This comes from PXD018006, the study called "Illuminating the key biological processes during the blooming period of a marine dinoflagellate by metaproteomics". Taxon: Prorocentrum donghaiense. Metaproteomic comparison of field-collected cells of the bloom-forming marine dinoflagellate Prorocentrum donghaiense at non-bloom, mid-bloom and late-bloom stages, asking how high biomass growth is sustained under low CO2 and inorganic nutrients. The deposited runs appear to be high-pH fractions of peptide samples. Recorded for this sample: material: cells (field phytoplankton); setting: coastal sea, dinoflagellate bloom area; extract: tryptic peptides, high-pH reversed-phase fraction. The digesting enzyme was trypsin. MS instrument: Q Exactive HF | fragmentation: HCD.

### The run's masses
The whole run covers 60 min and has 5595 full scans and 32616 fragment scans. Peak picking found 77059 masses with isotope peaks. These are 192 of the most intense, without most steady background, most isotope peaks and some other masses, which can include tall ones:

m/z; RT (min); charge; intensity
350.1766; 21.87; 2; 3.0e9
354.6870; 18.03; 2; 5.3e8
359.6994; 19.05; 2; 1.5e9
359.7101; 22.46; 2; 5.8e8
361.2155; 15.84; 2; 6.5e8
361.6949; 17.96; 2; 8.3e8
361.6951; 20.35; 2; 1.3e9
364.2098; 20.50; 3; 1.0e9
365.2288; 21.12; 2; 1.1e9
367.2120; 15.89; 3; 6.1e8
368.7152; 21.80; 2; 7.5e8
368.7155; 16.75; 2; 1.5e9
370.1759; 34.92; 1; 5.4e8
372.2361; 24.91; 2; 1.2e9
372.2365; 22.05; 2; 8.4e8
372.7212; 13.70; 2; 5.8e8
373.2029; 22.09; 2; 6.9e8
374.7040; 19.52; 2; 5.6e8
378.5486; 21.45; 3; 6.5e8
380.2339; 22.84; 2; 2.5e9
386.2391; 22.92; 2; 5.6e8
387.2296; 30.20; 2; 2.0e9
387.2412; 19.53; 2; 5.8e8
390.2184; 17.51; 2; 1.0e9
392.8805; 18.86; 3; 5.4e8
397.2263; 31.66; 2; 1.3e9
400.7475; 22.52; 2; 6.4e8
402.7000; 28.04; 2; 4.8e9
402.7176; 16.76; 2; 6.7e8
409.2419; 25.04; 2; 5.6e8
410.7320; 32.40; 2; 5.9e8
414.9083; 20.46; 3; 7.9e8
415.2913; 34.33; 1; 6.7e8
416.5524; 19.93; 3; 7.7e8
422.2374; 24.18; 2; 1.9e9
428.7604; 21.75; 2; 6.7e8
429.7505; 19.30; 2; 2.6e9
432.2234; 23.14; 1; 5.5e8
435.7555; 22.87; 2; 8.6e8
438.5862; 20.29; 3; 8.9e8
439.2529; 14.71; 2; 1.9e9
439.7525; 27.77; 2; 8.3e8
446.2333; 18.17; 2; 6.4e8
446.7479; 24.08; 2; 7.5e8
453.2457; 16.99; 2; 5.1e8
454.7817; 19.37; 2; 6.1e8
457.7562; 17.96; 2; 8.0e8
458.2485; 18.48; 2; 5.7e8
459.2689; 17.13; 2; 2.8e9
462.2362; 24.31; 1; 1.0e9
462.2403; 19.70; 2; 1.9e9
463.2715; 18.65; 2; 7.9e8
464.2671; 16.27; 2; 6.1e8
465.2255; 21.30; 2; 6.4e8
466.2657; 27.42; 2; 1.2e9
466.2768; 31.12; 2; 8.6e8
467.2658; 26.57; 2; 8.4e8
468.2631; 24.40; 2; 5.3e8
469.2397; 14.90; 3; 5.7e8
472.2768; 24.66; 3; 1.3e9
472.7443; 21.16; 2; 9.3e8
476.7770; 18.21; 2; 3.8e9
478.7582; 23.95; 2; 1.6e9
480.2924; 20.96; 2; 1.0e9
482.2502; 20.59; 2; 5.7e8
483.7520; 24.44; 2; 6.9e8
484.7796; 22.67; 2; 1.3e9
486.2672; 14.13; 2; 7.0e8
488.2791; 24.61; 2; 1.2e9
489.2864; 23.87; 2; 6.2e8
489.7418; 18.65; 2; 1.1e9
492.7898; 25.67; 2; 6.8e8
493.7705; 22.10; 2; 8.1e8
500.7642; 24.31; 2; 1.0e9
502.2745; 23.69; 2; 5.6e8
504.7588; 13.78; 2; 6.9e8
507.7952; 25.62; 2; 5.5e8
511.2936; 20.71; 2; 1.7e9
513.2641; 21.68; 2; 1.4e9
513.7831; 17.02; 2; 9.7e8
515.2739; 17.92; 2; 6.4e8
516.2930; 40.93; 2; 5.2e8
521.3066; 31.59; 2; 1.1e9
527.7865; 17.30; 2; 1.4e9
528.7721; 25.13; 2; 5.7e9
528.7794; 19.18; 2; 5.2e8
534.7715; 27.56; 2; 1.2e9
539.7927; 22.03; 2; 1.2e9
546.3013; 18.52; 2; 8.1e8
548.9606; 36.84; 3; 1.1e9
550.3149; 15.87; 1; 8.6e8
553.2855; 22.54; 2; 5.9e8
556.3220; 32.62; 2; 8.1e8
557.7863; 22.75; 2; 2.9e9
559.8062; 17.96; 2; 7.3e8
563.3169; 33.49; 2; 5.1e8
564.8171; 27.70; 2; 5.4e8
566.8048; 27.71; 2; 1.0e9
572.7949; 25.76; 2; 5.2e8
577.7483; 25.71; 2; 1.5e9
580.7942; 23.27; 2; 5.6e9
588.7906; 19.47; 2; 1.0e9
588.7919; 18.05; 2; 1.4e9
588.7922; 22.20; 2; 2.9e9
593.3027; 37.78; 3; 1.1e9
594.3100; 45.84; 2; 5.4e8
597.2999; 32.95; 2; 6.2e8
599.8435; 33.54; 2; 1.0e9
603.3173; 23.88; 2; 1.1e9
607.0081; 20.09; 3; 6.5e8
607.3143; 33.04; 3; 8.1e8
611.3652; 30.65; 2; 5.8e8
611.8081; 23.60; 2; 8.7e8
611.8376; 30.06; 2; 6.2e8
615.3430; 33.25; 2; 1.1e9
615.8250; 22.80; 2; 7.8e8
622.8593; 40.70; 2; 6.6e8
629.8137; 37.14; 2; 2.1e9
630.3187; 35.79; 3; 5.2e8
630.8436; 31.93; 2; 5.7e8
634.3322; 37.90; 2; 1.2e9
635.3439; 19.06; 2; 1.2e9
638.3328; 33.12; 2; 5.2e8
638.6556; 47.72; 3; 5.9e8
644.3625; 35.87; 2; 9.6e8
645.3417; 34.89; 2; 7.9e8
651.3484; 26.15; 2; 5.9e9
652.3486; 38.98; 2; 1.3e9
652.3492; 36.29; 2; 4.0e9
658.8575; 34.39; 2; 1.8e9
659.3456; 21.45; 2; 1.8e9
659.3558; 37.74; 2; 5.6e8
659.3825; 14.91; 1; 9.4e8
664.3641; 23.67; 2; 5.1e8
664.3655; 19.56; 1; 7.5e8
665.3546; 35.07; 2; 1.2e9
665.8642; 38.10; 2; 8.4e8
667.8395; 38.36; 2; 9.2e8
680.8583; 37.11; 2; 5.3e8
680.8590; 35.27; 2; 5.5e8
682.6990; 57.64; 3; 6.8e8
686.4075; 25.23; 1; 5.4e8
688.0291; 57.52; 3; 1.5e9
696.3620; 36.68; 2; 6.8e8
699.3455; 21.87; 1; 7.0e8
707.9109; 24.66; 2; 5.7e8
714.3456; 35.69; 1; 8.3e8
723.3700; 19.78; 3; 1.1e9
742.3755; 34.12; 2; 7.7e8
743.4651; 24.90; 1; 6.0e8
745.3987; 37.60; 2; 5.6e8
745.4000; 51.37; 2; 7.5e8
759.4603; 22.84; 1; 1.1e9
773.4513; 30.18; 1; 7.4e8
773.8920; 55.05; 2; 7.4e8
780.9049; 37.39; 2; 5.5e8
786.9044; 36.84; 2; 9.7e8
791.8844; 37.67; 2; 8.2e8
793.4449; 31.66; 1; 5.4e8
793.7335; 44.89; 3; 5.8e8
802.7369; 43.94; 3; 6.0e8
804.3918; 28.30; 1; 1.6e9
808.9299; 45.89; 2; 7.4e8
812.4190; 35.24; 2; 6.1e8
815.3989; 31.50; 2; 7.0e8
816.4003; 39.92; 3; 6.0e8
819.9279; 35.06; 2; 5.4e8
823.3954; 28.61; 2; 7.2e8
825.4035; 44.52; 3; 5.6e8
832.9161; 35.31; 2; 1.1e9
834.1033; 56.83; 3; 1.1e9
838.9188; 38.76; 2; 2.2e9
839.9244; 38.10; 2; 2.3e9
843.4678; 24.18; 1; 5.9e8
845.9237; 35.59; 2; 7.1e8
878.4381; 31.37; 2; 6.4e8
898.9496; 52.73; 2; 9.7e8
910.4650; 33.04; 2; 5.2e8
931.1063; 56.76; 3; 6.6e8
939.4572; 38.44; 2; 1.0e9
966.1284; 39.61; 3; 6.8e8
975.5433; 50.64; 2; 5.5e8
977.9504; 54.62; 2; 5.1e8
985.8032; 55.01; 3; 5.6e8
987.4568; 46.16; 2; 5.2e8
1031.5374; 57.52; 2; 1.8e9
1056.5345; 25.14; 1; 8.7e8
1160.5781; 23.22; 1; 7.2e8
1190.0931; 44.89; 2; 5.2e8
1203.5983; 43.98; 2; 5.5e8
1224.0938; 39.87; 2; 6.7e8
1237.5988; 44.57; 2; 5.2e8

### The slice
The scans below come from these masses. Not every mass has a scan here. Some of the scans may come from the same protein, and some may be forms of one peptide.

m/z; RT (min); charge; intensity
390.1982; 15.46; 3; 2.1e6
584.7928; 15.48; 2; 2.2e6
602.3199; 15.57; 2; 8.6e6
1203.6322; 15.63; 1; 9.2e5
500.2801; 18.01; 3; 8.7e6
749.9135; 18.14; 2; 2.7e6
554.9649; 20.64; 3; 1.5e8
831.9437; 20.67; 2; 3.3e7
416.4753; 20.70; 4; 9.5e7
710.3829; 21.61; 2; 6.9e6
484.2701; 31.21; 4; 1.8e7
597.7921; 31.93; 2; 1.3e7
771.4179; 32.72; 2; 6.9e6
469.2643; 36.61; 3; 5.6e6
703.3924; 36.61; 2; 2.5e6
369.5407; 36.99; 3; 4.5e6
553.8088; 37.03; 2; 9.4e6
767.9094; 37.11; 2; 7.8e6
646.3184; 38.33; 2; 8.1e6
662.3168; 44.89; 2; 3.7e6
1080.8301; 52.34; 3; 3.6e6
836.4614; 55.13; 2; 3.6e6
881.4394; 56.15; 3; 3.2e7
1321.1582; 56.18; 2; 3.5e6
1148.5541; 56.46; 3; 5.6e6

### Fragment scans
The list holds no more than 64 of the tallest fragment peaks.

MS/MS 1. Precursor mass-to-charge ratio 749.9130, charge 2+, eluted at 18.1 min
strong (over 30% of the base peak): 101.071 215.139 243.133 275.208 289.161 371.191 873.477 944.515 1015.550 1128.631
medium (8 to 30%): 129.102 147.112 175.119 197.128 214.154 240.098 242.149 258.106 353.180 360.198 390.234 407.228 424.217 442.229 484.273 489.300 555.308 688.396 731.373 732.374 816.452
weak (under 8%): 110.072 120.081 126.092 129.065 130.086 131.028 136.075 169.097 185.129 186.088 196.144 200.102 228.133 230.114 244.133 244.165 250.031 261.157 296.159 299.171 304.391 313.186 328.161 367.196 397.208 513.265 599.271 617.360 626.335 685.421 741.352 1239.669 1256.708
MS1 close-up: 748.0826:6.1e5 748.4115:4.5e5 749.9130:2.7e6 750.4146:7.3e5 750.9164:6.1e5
Sequence: LEQIAAGQAQVDKK [firm, 99%]
Source protein: Uncharacterized protein (PCOR1329_LOCUS51777, A0ABN9UUY1, Prorocentrum cordatum)
Marked peaks:
371.191: b3
1015.550: y10
101.071: Q immonium
944.515: y9
873.477: y8
243.133: b2
1128.631: y11
215.139: a2
275.208: y2
129.102: y1-H2O
147.112: y1
214.154: QI-CO internal
258.106: EQ internal
390.234: y3
442.229: EQIA internal
688.396: y6
489.300: y4
484.273: b4
242.149: QI internal
353.180: b3-H2O
240.098: EQ-H2O internal
555.308: b5
816.452: y7
328.161: QAQ internal
313.186: QIA internal
200.102: QA internal
185.129: IA internal
617.360: y5
130.086: y1-NH3
129.065: AG internal
186.088: GQ internal
1239.669: y12-NH3
299.171: AQV internal
228.133: QV internal
230.114: EQ-CO internal

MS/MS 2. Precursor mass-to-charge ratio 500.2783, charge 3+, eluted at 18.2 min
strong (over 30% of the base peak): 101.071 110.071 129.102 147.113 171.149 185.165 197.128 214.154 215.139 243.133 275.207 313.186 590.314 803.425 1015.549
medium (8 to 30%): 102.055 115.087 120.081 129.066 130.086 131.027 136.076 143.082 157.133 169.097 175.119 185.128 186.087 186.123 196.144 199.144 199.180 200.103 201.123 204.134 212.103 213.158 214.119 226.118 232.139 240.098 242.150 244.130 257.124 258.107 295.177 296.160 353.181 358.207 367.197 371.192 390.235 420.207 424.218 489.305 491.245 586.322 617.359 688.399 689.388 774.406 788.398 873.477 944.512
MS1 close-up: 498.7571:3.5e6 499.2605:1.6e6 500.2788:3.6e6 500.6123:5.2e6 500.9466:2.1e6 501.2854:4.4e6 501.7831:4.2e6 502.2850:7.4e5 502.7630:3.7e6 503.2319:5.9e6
Same neutral mass as scan 1, in a different charge state and at about the same time. Shared peaks include that scan's y2, y3, y4, y5, y6, y8, y9 and y10.
Sequence: LEQIAAGQAQVDKK [firm, 99%]
Source protein: Uncharacterized protein (PCOR1329_LOCUS51777, A0ABN9UUY1, Prorocentrum cordatum)
Marked peaks:
215.139: a2
129.102: y1-H2O
101.071: Q immonium
147.113: y1
243.133: b2
275.207: y2
313.186: QIA internal
1015.549: y10
130.086: y1-NH3
873.477: y8
688.399: y6
371.192: b3
944.512: y9
102.055: E immonium
390.235: y3
489.305: y4
200.103: AAG internal
617.359: y5
257.124: AGQ internal
353.181: b3-H2O

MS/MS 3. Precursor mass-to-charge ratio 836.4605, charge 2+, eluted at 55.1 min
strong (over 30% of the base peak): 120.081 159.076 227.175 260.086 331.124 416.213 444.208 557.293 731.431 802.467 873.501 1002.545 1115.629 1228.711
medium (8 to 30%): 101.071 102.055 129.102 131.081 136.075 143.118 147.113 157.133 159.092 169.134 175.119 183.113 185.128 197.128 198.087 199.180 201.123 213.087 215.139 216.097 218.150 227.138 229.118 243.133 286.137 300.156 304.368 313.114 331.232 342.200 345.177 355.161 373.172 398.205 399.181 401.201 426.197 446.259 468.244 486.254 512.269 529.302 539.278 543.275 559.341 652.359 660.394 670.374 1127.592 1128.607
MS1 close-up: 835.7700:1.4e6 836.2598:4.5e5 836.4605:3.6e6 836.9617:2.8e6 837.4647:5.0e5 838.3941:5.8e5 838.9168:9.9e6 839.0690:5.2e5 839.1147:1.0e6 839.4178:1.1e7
Sequence: no reliable match

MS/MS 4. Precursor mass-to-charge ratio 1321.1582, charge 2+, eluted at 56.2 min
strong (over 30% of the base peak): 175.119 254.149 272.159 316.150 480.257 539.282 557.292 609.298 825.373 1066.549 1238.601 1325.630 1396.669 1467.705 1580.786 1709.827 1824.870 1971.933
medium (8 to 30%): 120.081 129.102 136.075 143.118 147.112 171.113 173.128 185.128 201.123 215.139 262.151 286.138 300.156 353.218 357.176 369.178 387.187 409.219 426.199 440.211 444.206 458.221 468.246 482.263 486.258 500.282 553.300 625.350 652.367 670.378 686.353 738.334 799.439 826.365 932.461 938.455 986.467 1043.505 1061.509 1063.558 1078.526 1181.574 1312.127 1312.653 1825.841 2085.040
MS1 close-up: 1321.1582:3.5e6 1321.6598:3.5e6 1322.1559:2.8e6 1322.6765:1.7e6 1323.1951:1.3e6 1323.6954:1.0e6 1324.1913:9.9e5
Sequence: GITVDALFDELAASGDKISEEAFSR [firm, 99%]
Source protein: Uncharacterized protein (PCOR1329_LOCUS28086, A0ABN9SAM1, Prorocentrum cordatum)
Marked peaks:
1467.705: y14
1396.669: y13
1325.630: y12
825.373: y7
539.282: b6-H2O
1066.549: y9
272.159: b3
1238.601: y11
1580.786: y15
480.257: y4
175.119: y1
1971.933: y18
557.292: b6
254.149: b3-H2O
1824.870: y17
609.298: y5
1709.827: y16
316.150: TVD internal
938.455: y8
652.367: b7-H2O
1078.526: y20 2+
262.151: y2
353.218: b4-H2O
171.113: b2
409.219: y3
670.378: b7
201.123: TV internal
120.081: F immonium
1043.505: b10-H2O
387.187: TVDA internal
468.246: b5-H2O
143.118: a2
300.156: DAL internal
986.467: y18 2+
1061.509: b10
738.334: y6
173.128: TV-CO internal
1181.574: y10
486.258: b5
799.439: b8-H2O
185.128: AL internal
286.138: VDA internal
215.139: IT internal
932.461: b9

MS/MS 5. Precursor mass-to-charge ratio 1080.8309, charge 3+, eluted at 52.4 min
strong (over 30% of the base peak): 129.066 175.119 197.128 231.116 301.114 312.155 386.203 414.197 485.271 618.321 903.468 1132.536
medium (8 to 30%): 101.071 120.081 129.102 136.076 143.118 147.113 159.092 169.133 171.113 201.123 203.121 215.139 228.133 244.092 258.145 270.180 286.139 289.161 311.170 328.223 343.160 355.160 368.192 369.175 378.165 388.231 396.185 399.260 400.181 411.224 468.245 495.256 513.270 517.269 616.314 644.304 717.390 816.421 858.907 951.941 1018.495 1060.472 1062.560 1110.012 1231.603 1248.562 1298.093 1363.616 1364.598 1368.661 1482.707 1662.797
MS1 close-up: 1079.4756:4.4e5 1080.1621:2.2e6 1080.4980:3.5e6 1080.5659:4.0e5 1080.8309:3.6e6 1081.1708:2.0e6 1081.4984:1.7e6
Sequence: GADGIVMVYDVTDADSFNHVNDWVTEVNR with an M+2 precursor [firm, 99%]
Source protein: Uncharacterized protein (PCOR1329_LOCUS21696, A0ABN9RNM3, Prorocentrum cordatum)
Marked peaks:
386.203: a5
301.114: b4
414.197: b5
903.468: y7
618.321: y5
175.119: y1
1132.536: y9
485.271: a6
231.116: VM internal
129.066: b2
1248.562: y21 2+
120.081: F immonium
244.092: b3
513.270: b6
343.160: EVN internal
136.076: Y immonium
388.231: y3
286.139: DGI internal
1231.603: y10
101.071: a2
289.161: y2
143.118: GI-CO internal
717.390: y6
171.113: GI internal
203.121: VM-CO internal
644.304: b7
378.165: VYD internal
270.180: GIV internal
1368.661: y11
517.269: y4
1363.616: y23 2+
951.941: y16 2+
159.092: W immonium
396.185: b5-H2O
1298.093: y22 2+
858.907: y14 2+
616.314: a7
1018.495: y8
1482.707: y12
495.256: b6-H2O
201.123: VT internal

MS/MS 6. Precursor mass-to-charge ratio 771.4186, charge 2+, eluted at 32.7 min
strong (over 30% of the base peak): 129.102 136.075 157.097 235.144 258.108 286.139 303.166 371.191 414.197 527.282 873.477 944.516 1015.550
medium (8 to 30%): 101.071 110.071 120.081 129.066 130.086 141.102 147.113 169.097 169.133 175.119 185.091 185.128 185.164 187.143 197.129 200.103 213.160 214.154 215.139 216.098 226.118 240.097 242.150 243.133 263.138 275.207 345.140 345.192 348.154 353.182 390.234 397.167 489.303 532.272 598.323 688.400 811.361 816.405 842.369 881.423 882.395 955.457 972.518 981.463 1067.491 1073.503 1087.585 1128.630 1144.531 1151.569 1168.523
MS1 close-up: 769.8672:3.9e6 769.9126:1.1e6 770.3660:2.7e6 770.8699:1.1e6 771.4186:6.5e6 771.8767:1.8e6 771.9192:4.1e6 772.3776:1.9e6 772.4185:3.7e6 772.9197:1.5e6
Against scan 2, this peptide measures about 43.01 Da heavier. The peaks in common include that scan's y1, y2, y3, y4, y6, y8, y9 and y10. Shifted by that mass: scan 2's b2 to 286.139, b3 to 414.197.
Sequence: (carb)-LEQIAAGQAQVDKK [good, 90%]
Source protein: Uncharacterized protein (PCOR1329_LOCUS51777, A0ABN9UUY1, Prorocentrum cordatum)
Marked peaks:
1015.550: y10
414.197: b3
129.102: a1
258.108: EQ internal
157.097: b1
286.139: b2
944.516: y9
371.191: EQI internal
873.477: y8
527.282: b4
240.097: EQ-H2O internal
147.113: y1
1128.630: y11
275.207: y2
101.071: Q immonium
390.234: y3
214.154: QI-CO internal
489.303: y4
130.086: y1-NH3
598.323: b5
242.150: QI internal
688.400: y6
353.182: EQI-H2O internal
129.066: AG internal
200.103: QA internal
185.128: IA internal
397.167: b3-NH3

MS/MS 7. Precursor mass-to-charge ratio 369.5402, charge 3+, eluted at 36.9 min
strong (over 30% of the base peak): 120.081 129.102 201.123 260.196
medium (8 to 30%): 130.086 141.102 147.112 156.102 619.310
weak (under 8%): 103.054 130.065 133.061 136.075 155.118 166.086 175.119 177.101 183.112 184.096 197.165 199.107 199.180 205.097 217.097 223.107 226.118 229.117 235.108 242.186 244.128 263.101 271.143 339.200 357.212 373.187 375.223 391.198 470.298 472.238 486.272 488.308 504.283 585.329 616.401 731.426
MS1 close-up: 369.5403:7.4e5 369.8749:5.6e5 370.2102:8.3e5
Sequence: DIFDKIDLK [firm, 99%]
Source protein: glycerol-3-phosphate dehydrogenase (PCOR1329_LOCUS14856, A0ABN9QWU4, Prorocentrum cordatum)
Marked peaks:
201.123: a2
120.081: F immonium
129.102: y1-H2O
260.196: y2
147.112: y1
130.086: y1-NH3
619.310: b5
229.117: b2
375.223: y3
357.212: y3-H2O
488.308: y4
731.426: y6
235.108: FD-CO internal
616.401: y5
472.238: b8-NH3 2+
244.128: DK internal
242.186: y2-H2O
263.101: FD internal
504.283: IFDK internal
391.198: FDK internal
470.298: y4-H2O

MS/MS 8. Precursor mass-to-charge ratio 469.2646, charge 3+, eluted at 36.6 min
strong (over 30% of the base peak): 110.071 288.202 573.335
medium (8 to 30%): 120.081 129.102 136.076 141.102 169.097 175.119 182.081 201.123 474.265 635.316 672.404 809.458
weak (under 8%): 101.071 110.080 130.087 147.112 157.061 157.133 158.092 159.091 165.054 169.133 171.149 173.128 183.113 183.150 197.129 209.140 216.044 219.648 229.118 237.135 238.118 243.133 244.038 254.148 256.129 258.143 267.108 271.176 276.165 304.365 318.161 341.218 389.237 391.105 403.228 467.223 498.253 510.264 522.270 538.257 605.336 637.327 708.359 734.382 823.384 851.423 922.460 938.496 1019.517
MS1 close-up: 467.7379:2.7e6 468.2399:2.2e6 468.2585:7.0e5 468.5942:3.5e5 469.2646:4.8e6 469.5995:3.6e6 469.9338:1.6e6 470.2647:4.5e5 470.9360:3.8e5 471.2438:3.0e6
Sequence: VPASLEHVVADLR [firm, 99%]
Source protein: Uncharacterized protein (PCOR1329_LOCUS16506, A0ABN9R1F9, Prorocentrum cordatum)
Marked peaks:
288.202: y2
110.071: H immonium
573.335: y5
141.102: PA-CO internal
672.404: y6
169.097: PA internal
175.119: y1
635.316: PASLEH internal
474.265: y4
809.458: y7
201.123: SL internal
256.129: PAS internal
169.133: a2
498.253: PASLE internal
197.129: b2
467.223: SLEH internal
938.496: y8
271.176: y2-NH3
158.092: y1-NH3
183.113: SL-H2O internal
243.133: LE internal
173.128: SL-CO internal
229.118: DL internal
734.382: b7
403.228: y3
237.135: HV internal
238.118: PAS-H2O internal
267.108: EH internal
209.140: HV-CO internal
605.336: y11 2+

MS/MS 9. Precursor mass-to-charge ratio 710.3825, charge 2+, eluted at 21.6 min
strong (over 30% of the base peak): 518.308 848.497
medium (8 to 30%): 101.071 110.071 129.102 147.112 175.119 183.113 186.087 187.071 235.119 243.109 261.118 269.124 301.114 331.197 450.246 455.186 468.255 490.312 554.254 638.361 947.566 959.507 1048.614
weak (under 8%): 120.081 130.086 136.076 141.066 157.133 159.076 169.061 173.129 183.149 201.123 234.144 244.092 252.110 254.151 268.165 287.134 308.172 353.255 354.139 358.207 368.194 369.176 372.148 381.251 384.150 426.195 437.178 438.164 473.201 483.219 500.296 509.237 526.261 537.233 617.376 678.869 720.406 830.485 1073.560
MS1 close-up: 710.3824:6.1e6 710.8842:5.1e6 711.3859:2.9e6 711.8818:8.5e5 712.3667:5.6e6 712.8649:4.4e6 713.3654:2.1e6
Sequence: AN(deam)GQTVPIGIHPSK [good, 85%] / ANGQ(deam)TVPIGIHPSK [speculative, 15%]
Localization is not certain.
Source protein: KOW domain-containing protein (PCOR1329_LOCUS10245, A0ABN9QAJ1, Prorocentrum cordatum)
Marked peaks (top candidate):
848.497: y8
518.308: PIGIH internal
331.197: y3
187.071: b2
186.087: GQ internal
110.071: H immonium
129.102: y1-H2O
235.119: HP internal
947.566: y9
468.255: y4
269.124: GQT-H2O internal
450.246: y4-H2O
455.186: b5-H2O
147.112: y1
1048.614: y10
554.254: b6-H2O
101.071: Q immonium
638.361: y6
183.113: TV-H2O internal
301.114: N(deam)GQ internal
473.201: b5
372.148: b4
130.086: y1-NH3
354.139: b4-H2O
830.485: y8-H2O
287.134: GQT internal
308.172: GIH internal
381.251: PIGI internal
201.123: TV internal
159.076: a2
234.144: y2
244.092: b3
268.165: PIG internal
169.061: b2-H2O
173.129: TV-CO internal

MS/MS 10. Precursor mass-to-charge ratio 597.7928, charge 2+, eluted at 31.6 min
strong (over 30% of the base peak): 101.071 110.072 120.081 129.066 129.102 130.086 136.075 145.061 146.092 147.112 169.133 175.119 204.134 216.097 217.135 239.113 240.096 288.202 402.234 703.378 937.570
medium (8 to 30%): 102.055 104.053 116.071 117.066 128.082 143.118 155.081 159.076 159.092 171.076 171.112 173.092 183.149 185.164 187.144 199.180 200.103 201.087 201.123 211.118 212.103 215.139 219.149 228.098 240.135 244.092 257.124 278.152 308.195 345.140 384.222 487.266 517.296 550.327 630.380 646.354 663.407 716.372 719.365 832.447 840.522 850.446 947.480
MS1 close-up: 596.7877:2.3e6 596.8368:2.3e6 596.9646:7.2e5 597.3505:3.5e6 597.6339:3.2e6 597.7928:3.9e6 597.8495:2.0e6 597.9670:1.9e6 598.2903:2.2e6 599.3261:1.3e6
Sequence: SGAEFGPFPTGK [firm, 99%]
Source protein: GYF domain-containing protein (PCOR1329_LOCUS17429, A0ABN9R746, Prorocentrum cordatum)
Marked peaks:
402.234: y4
120.081: F immonium
129.102: y1-H2O
147.112: y1
216.097: b3
145.061: b2
130.086: y1-NH3
703.378: y7
204.134: y2
850.446: y8
646.354: y6
102.055: E immonium
345.140: b4
117.066: a2
384.222: y4-H2O

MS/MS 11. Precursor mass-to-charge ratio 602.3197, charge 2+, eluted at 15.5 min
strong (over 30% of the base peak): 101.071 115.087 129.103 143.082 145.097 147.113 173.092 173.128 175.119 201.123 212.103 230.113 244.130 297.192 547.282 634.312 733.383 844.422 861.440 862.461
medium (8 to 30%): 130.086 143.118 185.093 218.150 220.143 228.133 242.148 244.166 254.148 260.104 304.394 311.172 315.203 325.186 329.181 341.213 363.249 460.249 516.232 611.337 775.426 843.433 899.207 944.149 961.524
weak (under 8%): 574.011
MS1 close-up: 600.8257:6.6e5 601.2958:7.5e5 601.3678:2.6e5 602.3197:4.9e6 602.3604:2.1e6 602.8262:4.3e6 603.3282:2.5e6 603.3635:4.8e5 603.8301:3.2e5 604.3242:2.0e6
Sequence: AASIQVSSGGQAK [firm, 99%]
Source protein: Cyclic nucleotide-binding domain-containing protein (PCOR1329_LOCUS44844, A0ABN9U3D4, Prorocentrum cordatum)
Marked peaks:
634.312: y7
733.383: y8
861.440: y9
230.113: b3
129.103: y1-H2O
212.103: b3-H2O
844.422: y9-NH3
143.082: b2
115.087: a2
547.282: y6
201.123: y2-NH3
101.071: Q immonium
147.113: y1
329.181: y3-NH3
218.150: y2
228.133: QV internal
242.148: IQ internal
325.186: b4-H2O
843.433: y9-H2O
460.249: y5
130.086: y1-NH3

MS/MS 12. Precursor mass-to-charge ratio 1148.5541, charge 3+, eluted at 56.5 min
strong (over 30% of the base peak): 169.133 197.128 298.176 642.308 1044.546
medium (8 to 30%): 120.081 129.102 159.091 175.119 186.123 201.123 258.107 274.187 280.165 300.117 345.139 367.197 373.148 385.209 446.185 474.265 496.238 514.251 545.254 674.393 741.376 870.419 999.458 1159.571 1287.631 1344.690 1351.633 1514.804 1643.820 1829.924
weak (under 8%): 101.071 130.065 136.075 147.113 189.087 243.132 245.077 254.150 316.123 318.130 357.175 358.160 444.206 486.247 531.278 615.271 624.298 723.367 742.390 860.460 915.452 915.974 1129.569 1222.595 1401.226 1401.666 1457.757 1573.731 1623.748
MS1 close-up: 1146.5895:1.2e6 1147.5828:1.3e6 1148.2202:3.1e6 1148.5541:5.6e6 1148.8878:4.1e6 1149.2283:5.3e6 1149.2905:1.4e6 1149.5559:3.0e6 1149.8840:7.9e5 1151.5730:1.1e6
Sequence: PVTSEQVEEWADEIWEGLGKDPSWSIAEVR with an M+1 precursor [firm, 99%]
Source protein: Uncharacterized protein (PCOR1329_LOCUS77839, A0ABN9XLS7, Prorocentrum cordatum)
Marked peaks:
1044.546: y9
169.133: a2
197.128: b2
298.176: b3
642.308: b6
1159.571: y10
159.091: W immonium
274.187: y2
175.119: y1
1344.690: y12
1514.804: y14
514.251: b5
741.376: b7
496.238: b5-H2O
201.123: VT internal
385.209: b4
446.185: TSEQ internal
474.265: y4
367.197: b4-H2O
373.148: WAD internal
1351.633: y23 2+
999.458: b9
280.165: b3-H2O
186.123: GK internal
345.139: SEQ internal
300.117: DPS internal
1829.924: y16
1643.820: y15
258.107: EQ internal
870.419: b8
624.298: b6-H2O
1222.595: y21 2+
245.077: DE internal
101.071: Q immonium
358.160: VEE internal
1129.569: y20 2+
243.132: EI internal
444.206: SEQV internal
357.175: EQV internal
1457.757: y13
189.087: TS internal
723.367: b7-H2O
915.452: y16 2+
318.130: TSE internal
1623.748: y28 2+
860.460: y7

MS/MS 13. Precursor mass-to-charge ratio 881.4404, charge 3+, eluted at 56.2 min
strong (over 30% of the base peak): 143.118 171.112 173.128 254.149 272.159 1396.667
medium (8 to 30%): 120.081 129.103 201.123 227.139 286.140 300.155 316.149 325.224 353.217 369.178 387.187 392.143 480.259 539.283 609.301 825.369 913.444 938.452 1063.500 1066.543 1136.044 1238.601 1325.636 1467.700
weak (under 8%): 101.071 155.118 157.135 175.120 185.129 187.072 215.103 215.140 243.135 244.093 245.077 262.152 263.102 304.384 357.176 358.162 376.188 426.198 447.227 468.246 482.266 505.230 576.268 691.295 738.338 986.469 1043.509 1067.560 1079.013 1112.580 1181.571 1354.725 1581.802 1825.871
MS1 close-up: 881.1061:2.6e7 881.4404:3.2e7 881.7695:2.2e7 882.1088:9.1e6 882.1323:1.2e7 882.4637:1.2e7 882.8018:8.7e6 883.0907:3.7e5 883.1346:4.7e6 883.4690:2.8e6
Sequence: GITVDALFDELAASGDKISEEAFSR with an M+1 precursor [firm, 99%]
Source protein: Uncharacterized protein (PCOR1329_LOCUS28086, A0ABN9SAM1, Prorocentrum cordatum)
Marked peaks:
143.118: a2
254.149: b3-H2O
173.128: TV-CO internal
272.159: b3
171.112: b2
1396.667: y13
825.369: y7
1467.700: y14
1325.636: y12
201.123: TV internal
316.149: TVD internal
353.217: b4-H2O
1238.601: y11
300.155: DAL internal
1066.543: y9
938.452: y8
392.143: FDE internal
120.081: F immonium
387.187: TVDA internal
1136.044: y21 2+
286.140: VDA internal
539.283: b6-H2O
480.259: y4
609.301: y5
986.469: y18 2+
358.162: DEL internal
187.072: DA internal
262.152: y2
185.129: AL internal
1043.509: b10-H2O
175.120: y1
245.077: DE internal
505.230: LFDE internal
215.140: IT internal
468.246: b5-H2O
738.338: y6
157.135: AL-CO internal
1181.571: y10
263.102: FD internal
243.135: EL internal
215.103: VD internal
376.188: LFD internal

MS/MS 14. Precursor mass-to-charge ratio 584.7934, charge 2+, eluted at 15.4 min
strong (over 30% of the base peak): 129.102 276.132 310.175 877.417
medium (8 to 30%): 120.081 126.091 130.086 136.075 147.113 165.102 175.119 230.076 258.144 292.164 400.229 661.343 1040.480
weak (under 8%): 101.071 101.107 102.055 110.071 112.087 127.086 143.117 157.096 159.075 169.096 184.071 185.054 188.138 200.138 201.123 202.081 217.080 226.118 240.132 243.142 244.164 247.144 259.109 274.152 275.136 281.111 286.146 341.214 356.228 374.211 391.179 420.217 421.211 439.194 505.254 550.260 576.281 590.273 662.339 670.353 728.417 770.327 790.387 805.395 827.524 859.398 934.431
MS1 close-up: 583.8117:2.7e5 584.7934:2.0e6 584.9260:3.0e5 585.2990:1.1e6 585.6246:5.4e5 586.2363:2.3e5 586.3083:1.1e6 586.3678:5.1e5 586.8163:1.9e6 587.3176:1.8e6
Sequence: KYSEGVMAQR [firm, 99%]
Source protein: a variant or close relative of K Homology domain-containing protein (PCOR1329_LOCUS64364, A0ABN9W5Z4, Prorocentrum cordatum)
Marked peaks:
877.417: y8
1040.480: y9
175.119: y1
661.343: y6
136.075: Y immonium
292.164: b2
790.387: y7
505.254: y4
275.136: b2-NH3
102.055: E immonium
101.107: a1
274.152: b2-H2O
101.071: Q immonium
112.087: R-NH3 immonium
374.211: y3
576.281: parent-NH3 2+

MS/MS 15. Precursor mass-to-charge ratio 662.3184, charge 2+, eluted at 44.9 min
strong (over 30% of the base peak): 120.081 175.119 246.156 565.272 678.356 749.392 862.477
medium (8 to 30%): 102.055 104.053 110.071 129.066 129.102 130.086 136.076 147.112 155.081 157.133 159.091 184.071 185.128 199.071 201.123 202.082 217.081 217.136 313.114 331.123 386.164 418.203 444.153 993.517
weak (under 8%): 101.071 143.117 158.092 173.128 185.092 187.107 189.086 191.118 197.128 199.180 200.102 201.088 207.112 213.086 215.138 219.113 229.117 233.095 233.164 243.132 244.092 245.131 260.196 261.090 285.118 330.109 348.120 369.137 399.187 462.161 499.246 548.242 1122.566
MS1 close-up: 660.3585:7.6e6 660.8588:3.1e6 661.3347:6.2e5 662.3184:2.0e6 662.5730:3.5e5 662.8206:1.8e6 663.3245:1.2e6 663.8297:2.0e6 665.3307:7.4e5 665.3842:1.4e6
Sequence: GGSEMLAIFGADR [firm, 98%]
Source protein: K Homology domain-containing protein (PCOR1329_LOCUS64364, A0ABN9W5Z4, Prorocentrum cordatum)
Marked peaks:
749.392: y7
120.081: F immonium
862.477: y8
565.272: y5
678.356: y6
175.119: y1
313.114: b4-H2O
993.517: y9
418.203: y4
102.055: E immonium
217.081: SE internal
104.053: M immonium
199.071: SE-H2O internal
184.071: b3-H2O
444.153: b5-H2O
202.082: b3
217.136: ML-CO internal
157.133: LA-CO internal
331.123: b4
185.128: LA internal
129.066: GA internal
245.131: ML internal
261.090: EM internal
101.071: GA-CO internal
548.242: y5-NH3
348.120: SEM internal
158.092: y1-NH3
462.161: b5
330.109: SEM-H2O internal
244.092: GAD internal
233.095: EM-CO internal
1122.566: y10
189.086: SE-CO internal

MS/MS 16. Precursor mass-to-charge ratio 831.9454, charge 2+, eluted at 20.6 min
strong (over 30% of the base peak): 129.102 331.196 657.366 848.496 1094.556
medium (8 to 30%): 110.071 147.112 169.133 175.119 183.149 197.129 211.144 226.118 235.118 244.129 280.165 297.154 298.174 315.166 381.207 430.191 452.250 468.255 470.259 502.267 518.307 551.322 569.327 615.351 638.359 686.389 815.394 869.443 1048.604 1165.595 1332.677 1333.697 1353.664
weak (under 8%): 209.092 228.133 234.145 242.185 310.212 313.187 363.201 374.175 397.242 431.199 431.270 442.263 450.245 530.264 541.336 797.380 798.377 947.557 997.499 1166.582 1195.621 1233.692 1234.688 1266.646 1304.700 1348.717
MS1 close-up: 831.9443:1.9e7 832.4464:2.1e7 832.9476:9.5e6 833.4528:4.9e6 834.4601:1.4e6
Relative to scan 9, the neutral mass is about 243.13 Da heavier. Recurring here: scan 9's y1, y2, y3, y4, y6, y8, y9 and y10. Moved by the same mass: scan 9's b2 to 430.191 (b4 here).
Sequence: DKAN(deam)GQTVPIGIHPSK [firm, 99%]
Source protein: KOW domain-containing protein (PCOR1329_LOCUS10245, A0ABN9QAJ1, Prorocentrum cordatum)
Marked peaks:
331.196: y3
848.496: y8
129.102: y1-H2O
110.071: H immonium
226.118: b2-H2O
298.174: TVP internal
315.166: b3
1332.677: b13
815.394: b8
468.255: y4
244.129: b2
518.307: PIGIH internal
430.191: b4
297.154: b3-H2O
147.112: y1
638.359: y6
280.165: TVP-H2O internal
1048.604: y10
310.212: VPI internal
450.245: y4-H2O
1348.717: y13
234.145: y2
947.557: y9
1195.621: b12
1234.688: y12 iso1
1233.692: y12
313.187: y3-H2O
797.380: b8-H2O
1304.700: a13

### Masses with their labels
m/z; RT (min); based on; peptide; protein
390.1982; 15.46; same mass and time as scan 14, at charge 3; KYSEGVMAQR; a variant or close relative of K Homology domain-containing protein (A0ABN9W5Z4)
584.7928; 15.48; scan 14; KYSEGVMAQR; a variant or close relative of K Homology domain-containing protein (A0ABN9W5Z4)
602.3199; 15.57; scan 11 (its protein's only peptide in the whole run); AASIQVSSGGQAK; Cyclic nucleotide-binding domain-containing protein (A0ABN9U3D4) (rests on one peptide)
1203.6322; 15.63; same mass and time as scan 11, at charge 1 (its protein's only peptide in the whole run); AASIQVSSGGQAK; Cyclic nucleotide-binding domain-containing protein (A0ABN9U3D4) (rests on one peptide)
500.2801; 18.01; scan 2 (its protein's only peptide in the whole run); LEQIAAGQAQVDKK; Uncharacterized protein (A0ABN9UUY1) (rests on one peptide)
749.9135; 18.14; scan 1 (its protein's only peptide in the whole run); LEQIAAGQAQVDKK; Uncharacterized protein (A0ABN9UUY1) (rests on one peptide)
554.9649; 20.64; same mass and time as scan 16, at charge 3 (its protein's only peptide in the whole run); DKAN(deam)GQTVPIGIHPSK; KOW domain-containing protein (A0ABN9QAJ1) (rests on one peptide)
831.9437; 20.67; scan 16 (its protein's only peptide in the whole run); DKAN(deam)GQTVPIGIHPSK; KOW domain-containing protein (A0ABN9QAJ1) (rests on one peptide)
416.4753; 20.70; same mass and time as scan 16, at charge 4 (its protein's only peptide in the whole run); DKAN(deam)GQTVPIGIHPSK; KOW domain-containing protein (A0ABN9QAJ1) (rests on one peptide)
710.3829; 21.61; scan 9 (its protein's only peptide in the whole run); AN(deam)GQTVPIGIHPSK (site uncertain); KOW domain-containing protein (A0ABN9QAJ1) (rests on one peptide)
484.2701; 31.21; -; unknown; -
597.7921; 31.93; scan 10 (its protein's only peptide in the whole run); SGAEFGPFPTGK; GYF domain-containing protein (A0ABN9R746) (rests on one peptide)
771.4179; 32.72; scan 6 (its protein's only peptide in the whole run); (carb)-LEQIAAGQAQVDKK; Uncharacterized protein (A0ABN9UUY1) (rests on one peptide)
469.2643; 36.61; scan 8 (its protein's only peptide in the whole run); VPASLEHVVADLR; Uncharacterized protein (A0ABN9R1F9) (rests on one peptide)
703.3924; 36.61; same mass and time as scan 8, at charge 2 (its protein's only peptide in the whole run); VPASLEHVVADLR; Uncharacterized protein (A0ABN9R1F9) (rests on one peptide)
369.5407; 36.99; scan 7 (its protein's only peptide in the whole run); DIFDKIDLK; glycerol-3-phosphate dehydrogenase (A0ABN9QWU4) (rests on one peptide)
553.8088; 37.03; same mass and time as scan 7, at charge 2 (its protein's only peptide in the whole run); DIFDKIDLK; glycerol-3-phosphate dehydrogenase (A0ABN9QWU4) (rests on one peptide)
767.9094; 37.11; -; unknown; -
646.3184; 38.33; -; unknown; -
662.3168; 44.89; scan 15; GGSEMLAIFGADR; K Homology domain-containing protein (A0ABN9W5Z4)
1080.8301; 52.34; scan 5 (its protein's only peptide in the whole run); GADGIVMVYDVTDADSFNHVNDWVTEVNR with an M+2 precursor; Uncharacterized protein (A0ABN9RNM3) (rests on one peptide)
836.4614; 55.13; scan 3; unknown; -
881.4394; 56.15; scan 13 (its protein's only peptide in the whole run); GITVDALFDELAASGDKISEEAFSR with an M+1 precursor; Uncharacterized protein (A0ABN9SAM1) (rests on one peptide)
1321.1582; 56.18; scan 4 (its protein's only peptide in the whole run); GITVDALFDELAASGDKISEEAFSR; Uncharacterized protein (A0ABN9SAM1) (rests on one peptide)
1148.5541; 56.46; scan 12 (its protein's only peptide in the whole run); PVTSEQVEEWADEIWEGLGKDPSWSIAEVR with an M+1 precursor; Uncharacterized protein (A0ABN9XLS7) (rests on one peptide)

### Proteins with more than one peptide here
- Scans 9 and 16: 2 peptides of KOW domain-containing protein (PCOR1329_LOCUS10245, A0ABN9QAJ1, Prorocentrum cordatum). These scans cover residues 391-406 of its 442 residues.
- Scans 14 and 15: 2 peptides of K Homology domain-containing protein (PCOR1329_LOCUS64364, A0ABN9W5Z4, Prorocentrum cordatum) or of its close relatives.